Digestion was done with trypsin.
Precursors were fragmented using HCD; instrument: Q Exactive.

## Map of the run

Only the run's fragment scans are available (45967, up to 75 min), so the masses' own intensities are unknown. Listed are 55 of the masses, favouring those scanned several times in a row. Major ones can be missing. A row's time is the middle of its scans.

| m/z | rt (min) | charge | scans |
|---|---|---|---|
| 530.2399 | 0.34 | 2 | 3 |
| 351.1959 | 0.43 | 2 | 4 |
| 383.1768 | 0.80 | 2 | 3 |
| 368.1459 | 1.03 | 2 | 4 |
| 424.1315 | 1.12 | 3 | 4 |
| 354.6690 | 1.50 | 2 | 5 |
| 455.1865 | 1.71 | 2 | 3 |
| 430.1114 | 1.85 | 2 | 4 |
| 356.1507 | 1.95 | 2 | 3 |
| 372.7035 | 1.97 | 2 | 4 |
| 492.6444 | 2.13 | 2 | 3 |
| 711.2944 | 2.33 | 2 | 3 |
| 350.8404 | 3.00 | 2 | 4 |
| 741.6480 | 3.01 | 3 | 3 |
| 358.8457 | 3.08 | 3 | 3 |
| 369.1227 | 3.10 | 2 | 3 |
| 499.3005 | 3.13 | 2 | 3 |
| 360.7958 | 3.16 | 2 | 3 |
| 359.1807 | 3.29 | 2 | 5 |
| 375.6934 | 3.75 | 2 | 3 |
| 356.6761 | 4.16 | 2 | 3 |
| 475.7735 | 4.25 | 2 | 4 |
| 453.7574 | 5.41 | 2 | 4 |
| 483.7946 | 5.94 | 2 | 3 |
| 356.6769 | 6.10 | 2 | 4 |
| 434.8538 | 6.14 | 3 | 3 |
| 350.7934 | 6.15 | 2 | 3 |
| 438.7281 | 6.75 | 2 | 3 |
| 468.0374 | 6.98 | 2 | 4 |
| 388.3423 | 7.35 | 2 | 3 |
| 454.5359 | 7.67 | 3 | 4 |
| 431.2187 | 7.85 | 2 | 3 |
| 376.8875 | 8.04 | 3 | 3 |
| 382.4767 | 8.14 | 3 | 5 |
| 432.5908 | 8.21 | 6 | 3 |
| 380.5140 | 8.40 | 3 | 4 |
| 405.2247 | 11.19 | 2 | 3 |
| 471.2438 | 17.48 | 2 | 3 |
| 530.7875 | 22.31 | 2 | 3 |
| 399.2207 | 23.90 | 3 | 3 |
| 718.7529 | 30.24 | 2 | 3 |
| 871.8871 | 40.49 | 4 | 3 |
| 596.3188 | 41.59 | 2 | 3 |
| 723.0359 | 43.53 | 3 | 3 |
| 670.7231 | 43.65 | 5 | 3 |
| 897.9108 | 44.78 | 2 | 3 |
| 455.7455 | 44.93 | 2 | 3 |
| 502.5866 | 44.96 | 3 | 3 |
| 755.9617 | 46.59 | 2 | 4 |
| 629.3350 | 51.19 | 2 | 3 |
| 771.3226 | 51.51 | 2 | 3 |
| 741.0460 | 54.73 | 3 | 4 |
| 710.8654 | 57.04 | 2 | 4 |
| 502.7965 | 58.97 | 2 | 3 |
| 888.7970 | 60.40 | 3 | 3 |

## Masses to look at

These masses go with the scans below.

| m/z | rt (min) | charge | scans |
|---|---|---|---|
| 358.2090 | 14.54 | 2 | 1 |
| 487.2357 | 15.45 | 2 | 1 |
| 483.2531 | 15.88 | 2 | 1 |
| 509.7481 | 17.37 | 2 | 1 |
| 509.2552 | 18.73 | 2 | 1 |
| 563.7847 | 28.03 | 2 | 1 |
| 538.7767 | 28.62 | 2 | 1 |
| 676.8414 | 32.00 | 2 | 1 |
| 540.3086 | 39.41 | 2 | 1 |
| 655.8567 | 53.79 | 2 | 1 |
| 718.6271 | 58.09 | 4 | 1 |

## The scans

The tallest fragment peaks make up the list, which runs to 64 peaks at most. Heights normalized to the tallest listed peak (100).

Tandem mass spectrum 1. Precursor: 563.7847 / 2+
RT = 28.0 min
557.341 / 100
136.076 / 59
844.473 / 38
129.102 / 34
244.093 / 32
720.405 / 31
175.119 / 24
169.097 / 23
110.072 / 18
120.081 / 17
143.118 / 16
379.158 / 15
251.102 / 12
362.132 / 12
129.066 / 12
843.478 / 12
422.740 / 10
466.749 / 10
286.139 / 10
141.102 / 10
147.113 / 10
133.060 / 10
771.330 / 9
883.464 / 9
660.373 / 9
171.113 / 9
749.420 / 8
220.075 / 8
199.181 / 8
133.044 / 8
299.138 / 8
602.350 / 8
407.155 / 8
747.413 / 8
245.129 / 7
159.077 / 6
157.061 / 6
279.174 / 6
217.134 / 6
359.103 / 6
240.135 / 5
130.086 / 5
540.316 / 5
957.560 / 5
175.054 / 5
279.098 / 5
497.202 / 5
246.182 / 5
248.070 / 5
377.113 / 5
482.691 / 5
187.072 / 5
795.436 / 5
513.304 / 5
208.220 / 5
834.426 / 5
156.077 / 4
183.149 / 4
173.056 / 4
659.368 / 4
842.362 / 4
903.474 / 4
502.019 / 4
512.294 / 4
Explained peaks:
129.066 → b2
136.076 → immonium Y
175.119 → y1
244.093 → b3
279.174 → y5^2+
379.158 → a4
407.155 → b4
540.316 → y5-NH3
557.341 → y5
720.405 → y6
883.464 → y7
Matches: {"AGDYYPTALR": "secure"}

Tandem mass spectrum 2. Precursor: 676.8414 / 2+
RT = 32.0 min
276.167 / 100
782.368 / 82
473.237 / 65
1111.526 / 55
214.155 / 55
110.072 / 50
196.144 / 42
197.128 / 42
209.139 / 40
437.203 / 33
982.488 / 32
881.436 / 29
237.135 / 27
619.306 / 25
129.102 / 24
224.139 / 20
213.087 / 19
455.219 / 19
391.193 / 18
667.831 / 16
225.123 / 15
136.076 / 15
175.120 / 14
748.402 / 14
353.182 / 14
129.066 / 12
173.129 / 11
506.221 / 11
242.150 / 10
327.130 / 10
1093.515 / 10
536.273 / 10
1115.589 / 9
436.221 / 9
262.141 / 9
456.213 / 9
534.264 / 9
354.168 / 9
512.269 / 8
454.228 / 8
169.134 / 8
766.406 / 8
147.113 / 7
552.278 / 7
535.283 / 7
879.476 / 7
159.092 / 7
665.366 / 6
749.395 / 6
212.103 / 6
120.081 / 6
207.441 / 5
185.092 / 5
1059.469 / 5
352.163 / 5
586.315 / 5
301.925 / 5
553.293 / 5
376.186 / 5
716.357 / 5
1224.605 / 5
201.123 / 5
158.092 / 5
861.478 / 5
Explained peaks:
136.076 → immonium Y
158.092 → y1-NH3
173.129 → int TV-CO
175.120 → y1
201.123 → int TV
214.155 → a2
224.139 → b2-H2O
225.123 → b2-NH3
242.150 → b2
276.167 → y2
353.182 → b3-H2O
354.168 → b3-NH3
391.193 → y3
454.228 → b4-H2O
506.221 → y4
553.293 → b5-H2O
619.306 → y5
667.831 → prec-H2O^2+
716.357 → b6-H2O
782.368 → y6
881.436 → y7
982.488 → y8
1093.515 → y9-H2O
1111.526 → y9
1224.605 → y10
Matches: {"QIETVYLDDTR": "secure"}
Likely interfering peptide: HVDSLITIPNDK, 2+, precursor 676.37. Ions: y1 147.113, b2 237.135, y2 262.141, b3 352.163, y3 376.186, y4 473.237, b5 552.278, b6 665.366, b7 766.406, y10 1115.589

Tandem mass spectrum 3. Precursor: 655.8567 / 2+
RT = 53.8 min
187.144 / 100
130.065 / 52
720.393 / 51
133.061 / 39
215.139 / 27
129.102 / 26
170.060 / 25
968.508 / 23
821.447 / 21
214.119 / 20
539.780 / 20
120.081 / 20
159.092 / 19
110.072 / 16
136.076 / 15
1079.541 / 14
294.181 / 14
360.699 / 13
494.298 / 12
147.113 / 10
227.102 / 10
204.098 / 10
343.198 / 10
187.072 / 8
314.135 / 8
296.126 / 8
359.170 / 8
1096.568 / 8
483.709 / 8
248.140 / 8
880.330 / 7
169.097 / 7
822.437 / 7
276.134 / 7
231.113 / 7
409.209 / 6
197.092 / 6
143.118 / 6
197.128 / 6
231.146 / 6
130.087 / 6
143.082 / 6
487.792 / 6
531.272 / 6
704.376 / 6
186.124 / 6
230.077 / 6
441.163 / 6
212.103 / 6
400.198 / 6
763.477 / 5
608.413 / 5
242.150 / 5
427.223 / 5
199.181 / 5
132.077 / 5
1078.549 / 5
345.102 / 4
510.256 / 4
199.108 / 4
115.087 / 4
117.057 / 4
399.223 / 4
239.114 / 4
Explained peaks:
120.081 → immonium F
129.102 → y1-H2O
130.087 → y1-NH3
147.113 → y1
187.144 → a2
197.128 → b2-H2O
199.108 → int TP
215.139 → b2
227.102 → int PE
242.150 → int LQ
248.140 → int QF-CO
276.134 → int QF
294.181 → y2
296.126 → int PES-H2O
314.135 → int PES
343.198 → b3
360.699 → y6^2+
494.298 → y4
539.780 → y9-H2O^2+
720.393 → y6
821.447 → y7
968.508 → y8
1078.549 → y9-H2O
1079.541 → y9-NH3
1096.568 → y9
Matches: {"TLQFTPESIFK": "secure"}

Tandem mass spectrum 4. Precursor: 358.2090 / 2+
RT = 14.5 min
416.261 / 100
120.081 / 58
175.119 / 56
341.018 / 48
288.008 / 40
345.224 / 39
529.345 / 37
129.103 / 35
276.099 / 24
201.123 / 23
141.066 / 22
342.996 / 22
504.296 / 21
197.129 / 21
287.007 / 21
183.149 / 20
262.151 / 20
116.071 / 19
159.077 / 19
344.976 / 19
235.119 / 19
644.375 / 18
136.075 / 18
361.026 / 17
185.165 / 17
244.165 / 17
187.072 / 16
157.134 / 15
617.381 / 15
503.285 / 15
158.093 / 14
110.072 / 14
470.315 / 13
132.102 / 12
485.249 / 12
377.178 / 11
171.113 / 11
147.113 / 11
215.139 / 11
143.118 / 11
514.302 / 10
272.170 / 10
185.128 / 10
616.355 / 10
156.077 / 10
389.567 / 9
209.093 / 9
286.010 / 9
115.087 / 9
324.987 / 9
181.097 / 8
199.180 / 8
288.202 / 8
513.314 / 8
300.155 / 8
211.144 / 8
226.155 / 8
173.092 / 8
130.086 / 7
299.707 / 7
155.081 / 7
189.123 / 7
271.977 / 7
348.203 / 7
Explained peaks:
158.093 → y1-NH3
159.077 → a2
175.119 → y1
187.072 → b2
300.155 → b3
345.224 → y3
416.261 → y4
529.345 → y5
644.375 → y6
Matches: {"ADIAAVR": "favoured"}

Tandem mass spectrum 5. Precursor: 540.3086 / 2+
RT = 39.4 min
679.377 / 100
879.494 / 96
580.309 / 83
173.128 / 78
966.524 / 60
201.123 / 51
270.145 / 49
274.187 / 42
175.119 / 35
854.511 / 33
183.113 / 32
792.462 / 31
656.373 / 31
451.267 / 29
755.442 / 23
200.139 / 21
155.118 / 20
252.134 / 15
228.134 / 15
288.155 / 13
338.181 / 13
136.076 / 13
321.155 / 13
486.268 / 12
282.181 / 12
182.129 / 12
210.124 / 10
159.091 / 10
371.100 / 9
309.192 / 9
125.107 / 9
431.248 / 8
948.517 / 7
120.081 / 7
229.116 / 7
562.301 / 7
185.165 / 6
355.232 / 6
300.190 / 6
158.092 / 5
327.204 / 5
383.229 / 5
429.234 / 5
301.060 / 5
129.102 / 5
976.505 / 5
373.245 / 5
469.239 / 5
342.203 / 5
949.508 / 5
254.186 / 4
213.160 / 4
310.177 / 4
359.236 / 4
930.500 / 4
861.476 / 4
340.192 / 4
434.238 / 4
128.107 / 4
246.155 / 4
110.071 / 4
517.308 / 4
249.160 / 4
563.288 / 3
Explained peaks:
136.076 → immonium Y
158.092 → y1-NH3
173.128 → a2
175.119 → y1
183.113 → b2-H2O
185.165 → int LV-CO
201.123 → b2
213.160 → int LV
229.116 → int VE
270.145 → b3-H2O
282.181 → int SLV-H2O
288.155 → b3
300.190 → int SLV
321.155 → y2-NH3
338.181 → y2
340.192 → y5^2+
342.203 → int LVE
383.229 → b4-H2O
429.234 → int SLVE
431.248 → y7-H2O^2+
434.238 → y3-NH3
451.267 → y3
562.301 → y4-H2O
563.288 → y4-NH3
580.309 → y4
679.377 → y5
792.462 → y6
861.476 → y7-H2O
879.494 → y7
948.517 → y8-H2O
966.524 → y8
Matches: {"LSSLVEIYR": "secure"}

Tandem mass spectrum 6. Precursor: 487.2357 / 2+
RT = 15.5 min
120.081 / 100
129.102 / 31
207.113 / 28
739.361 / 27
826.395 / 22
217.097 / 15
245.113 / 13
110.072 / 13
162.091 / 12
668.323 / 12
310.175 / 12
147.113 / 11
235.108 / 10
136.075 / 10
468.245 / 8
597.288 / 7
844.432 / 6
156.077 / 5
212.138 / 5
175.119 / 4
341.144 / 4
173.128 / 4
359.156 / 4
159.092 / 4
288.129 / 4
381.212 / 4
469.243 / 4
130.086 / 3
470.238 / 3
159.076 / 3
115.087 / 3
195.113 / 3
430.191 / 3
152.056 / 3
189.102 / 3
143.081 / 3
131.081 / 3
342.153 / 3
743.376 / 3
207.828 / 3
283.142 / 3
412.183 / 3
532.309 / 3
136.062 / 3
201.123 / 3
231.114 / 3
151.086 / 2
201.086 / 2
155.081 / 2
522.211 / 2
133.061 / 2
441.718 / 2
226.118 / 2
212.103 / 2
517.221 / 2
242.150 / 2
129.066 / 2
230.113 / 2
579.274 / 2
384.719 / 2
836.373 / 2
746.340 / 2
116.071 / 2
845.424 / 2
Explained peaks:
115.087 → int AA-CO
120.081 → immonium F
129.102 → y1-H2O
130.086 → y1-NH3
131.081 → int SA-CO
136.075 → immonium Y
143.081 → int AA
147.113 → y1
159.076 → int SA
201.086 → int AE
207.113 → a2
212.103 → int SAA-H2O
217.097 → b2-H2O
230.113 → int SAA
235.108 → b2
310.175 → y2
359.156 → int SAAE
381.212 → y3
468.245 → y4
579.274 → y5-H2O
597.288 → y5
668.323 → y6
739.361 → y7
826.395 → y8
Matches: {"FSAAESAYK": "secure"}

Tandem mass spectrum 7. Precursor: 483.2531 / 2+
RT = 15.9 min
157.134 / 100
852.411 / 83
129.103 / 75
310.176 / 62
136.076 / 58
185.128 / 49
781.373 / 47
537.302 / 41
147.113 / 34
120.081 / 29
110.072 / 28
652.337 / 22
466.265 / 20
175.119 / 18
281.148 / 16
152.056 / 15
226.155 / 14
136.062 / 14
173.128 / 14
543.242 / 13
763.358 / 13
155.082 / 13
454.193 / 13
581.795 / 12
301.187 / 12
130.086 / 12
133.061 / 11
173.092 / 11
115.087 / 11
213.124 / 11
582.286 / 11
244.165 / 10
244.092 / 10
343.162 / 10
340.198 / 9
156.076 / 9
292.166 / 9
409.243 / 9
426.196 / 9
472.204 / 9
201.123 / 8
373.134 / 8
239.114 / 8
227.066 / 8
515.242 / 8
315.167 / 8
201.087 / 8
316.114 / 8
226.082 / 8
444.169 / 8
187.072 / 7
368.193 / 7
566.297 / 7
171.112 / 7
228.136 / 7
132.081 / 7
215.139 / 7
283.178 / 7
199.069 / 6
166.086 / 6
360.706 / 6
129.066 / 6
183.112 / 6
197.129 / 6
Explained peaks:
129.066 → int AG
129.103 → y1-H2O
130.086 → y1-NH3
136.076 → immonium Y
147.113 → y1
157.134 → a2
173.092 → int AE-CO
185.128 → b2
187.072 → int DA
201.087 → int AE
228.136 → int AGV
244.092 → int DAG
292.166 → y2-H2O
310.176 → y2
316.114 → int AED
343.162 → int DAGV
373.134 → int EDAG
409.243 → y3
466.265 → y4
537.302 → y5
763.358 → y7-H2O
781.373 → y7
852.411 → y8
Matches: {"IAEDAGVYK": "secure"}

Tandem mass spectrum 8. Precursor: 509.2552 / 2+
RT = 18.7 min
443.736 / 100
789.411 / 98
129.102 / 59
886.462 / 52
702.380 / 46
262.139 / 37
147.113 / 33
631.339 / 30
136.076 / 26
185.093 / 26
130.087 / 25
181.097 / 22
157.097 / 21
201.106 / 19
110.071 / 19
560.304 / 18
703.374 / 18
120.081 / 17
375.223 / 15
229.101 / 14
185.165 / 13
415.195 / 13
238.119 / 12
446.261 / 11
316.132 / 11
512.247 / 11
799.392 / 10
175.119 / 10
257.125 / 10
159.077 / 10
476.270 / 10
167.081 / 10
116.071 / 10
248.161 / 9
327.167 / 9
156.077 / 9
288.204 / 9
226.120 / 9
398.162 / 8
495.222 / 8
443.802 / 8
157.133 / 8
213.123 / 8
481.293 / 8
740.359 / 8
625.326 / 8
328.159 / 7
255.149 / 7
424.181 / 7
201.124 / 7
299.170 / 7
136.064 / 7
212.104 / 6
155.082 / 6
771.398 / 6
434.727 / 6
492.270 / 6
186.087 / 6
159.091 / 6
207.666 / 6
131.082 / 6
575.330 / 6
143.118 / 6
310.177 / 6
Explained peaks:
129.102 → y1-H2O
130.087 → y1-NH3
131.082 → int SA-CO
147.113 → y1
157.097 → int PS-CO
159.077 → int SA
167.081 → int PS-H2O
185.093 → int PS
186.087 → int AN
201.106 → a2
229.101 → b2
257.125 → int AAN
262.139 → y2
299.170 → int NAI
316.132 → b3
327.167 → int PSAA
328.159 → int AANA
375.223 → y3
434.727 → y9-H2O^2+
443.736 → y9^2+
446.261 → y4
512.247 → int PSAANA
560.304 → y5
631.339 → y6
702.380 → y7
771.398 → y8-H2O
789.411 → y8
886.462 → y9
Matches: {"MPSAANAIDK": "secure"}

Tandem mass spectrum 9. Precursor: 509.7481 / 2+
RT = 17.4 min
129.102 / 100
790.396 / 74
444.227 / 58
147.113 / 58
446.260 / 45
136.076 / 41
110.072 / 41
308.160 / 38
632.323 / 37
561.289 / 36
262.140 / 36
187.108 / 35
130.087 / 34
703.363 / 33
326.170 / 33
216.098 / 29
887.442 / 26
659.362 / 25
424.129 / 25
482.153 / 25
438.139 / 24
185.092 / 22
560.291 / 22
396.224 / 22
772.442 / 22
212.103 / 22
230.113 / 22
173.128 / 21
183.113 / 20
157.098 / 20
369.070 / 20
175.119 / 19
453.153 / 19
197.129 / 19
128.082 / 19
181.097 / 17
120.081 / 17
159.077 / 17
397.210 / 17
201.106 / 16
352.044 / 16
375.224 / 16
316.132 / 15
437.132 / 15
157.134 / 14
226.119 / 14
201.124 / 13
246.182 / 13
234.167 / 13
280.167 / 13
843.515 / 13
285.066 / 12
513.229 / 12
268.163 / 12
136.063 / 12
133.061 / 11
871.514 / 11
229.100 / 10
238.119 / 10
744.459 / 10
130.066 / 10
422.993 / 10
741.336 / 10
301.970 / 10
Compared with scan 8, this peptide measures about 0.99 Da heavier. The peaks in common include that scan's b2, b3, y1, y2, y3 and y4. Shifted by that mass: that scan's y5 to 561.289, y6 to 632.323, y7 to 703.363, y8 to 790.396, y9 to 887.442.
Explained peaks:
129.102 → y1-H2O
130.087 → y1-NH3
147.113 → y1
201.106 → a2
212.103 → int SAA-H2O
229.100 → b2
230.113 → int SAA
262.140 → y2
316.132 → b3
375.224 → y3
444.227 → y9^2+
446.260 → y4
513.229 → int PSAAN[+0.9840]A
561.289 → y5
632.323 → y6
703.363 → y7
790.396 → y8
887.442 → y9
Matches: {"MPSAAN[+0.9840]AIDK": "secure"}

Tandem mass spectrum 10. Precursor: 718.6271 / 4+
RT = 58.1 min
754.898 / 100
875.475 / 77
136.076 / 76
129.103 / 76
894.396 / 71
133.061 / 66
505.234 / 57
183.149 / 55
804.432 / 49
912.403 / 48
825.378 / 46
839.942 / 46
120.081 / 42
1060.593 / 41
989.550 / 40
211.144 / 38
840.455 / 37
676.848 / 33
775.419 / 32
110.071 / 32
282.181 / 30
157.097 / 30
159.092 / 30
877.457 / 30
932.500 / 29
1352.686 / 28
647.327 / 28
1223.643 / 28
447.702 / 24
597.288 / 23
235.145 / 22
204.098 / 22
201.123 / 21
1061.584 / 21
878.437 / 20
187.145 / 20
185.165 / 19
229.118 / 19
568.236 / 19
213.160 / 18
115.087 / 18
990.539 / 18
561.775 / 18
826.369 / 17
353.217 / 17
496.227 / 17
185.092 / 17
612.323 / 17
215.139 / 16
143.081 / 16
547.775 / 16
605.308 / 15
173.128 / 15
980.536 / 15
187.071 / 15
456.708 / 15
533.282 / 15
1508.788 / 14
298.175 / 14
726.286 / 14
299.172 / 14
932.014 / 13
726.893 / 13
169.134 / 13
Explained peaks:
110.071 → immonium H
115.087 → int AA-CO
129.103 → int GV-CO
136.076 → immonium Y
143.081 → int AA
157.097 → int GV
159.092 → immonium W
173.128 → a2
183.149 → int PL-CO
185.092 → int SP
187.145 → int LT-CO
201.123 → b2
211.144 → int PL
215.139 → int LT
229.118 → int VE
282.181 → int PLA
298.175 → int SPL
299.172 → int AAVG
353.217 → int PLAA
447.702 → b9-H2O^2+
456.708 → b9^2+
496.227 → b10-H2O^2+
505.234 → b10^2+
533.282 → y4
561.775 → b11^2+
568.236 → b5
597.288 → b12^2+
612.323 → y10^2+
647.327 → y5
676.848 → y11^2+
754.898 → y13^2+
775.419 → y6
804.432 → y14^2+
825.378 → b8
839.942 → y15^2+
875.475 → y16^2+
894.396 → b9-H2O
912.403 → b9
932.014 → y17^2+
980.536 → y18^2+
989.550 → y8
1060.593 → y9
1223.643 → y10
1352.686 → y11
1508.788 → y13
Matches: {"LSDHDTGVSPLAAVGVEYALTKNWATR": "secure"}

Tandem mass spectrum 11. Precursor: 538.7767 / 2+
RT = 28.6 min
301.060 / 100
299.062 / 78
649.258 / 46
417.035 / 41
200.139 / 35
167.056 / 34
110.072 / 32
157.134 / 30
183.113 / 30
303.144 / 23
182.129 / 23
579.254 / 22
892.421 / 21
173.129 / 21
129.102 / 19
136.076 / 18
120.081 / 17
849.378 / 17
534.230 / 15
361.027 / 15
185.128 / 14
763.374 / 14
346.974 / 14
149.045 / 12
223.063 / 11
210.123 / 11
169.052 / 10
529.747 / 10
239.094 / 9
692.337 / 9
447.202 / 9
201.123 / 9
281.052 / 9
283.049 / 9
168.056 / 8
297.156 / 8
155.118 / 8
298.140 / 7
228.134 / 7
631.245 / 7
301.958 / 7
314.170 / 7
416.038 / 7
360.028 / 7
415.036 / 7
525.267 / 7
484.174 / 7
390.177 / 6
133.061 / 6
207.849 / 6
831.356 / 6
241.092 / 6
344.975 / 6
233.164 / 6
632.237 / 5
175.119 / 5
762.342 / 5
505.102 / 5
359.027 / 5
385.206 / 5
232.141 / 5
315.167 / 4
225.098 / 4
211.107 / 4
Explained peaks:
157.134 → a2
175.119 → y1
185.128 → b2
232.141 → y2
314.170 → b3
385.206 → b4
579.254 → y5
692.337 → y6
763.374 → y7
892.421 → y8
Matches: {"AIEALSMEGR": "probable"}

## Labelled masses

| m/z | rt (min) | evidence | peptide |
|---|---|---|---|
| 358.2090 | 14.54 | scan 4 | ADIAAVR (uncertain) |
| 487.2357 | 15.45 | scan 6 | FSAAESAYK |
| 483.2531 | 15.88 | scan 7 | IAEDAGVYK |
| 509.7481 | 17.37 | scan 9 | MPSAAN[+0.9840]AIDK |
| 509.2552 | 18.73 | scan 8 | MPSAANAIDK |
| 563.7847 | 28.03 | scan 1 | AGDYYPTALR |
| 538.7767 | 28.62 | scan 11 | AIEALSMEGR |
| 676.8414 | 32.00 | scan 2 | QIETVYLDDTR |
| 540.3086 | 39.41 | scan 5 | LSSLVEIYR |
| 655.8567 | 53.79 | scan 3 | TLQFTPESIFK |
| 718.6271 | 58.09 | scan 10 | LSDHDTGVSPLAAVGVEYALTKNWATR |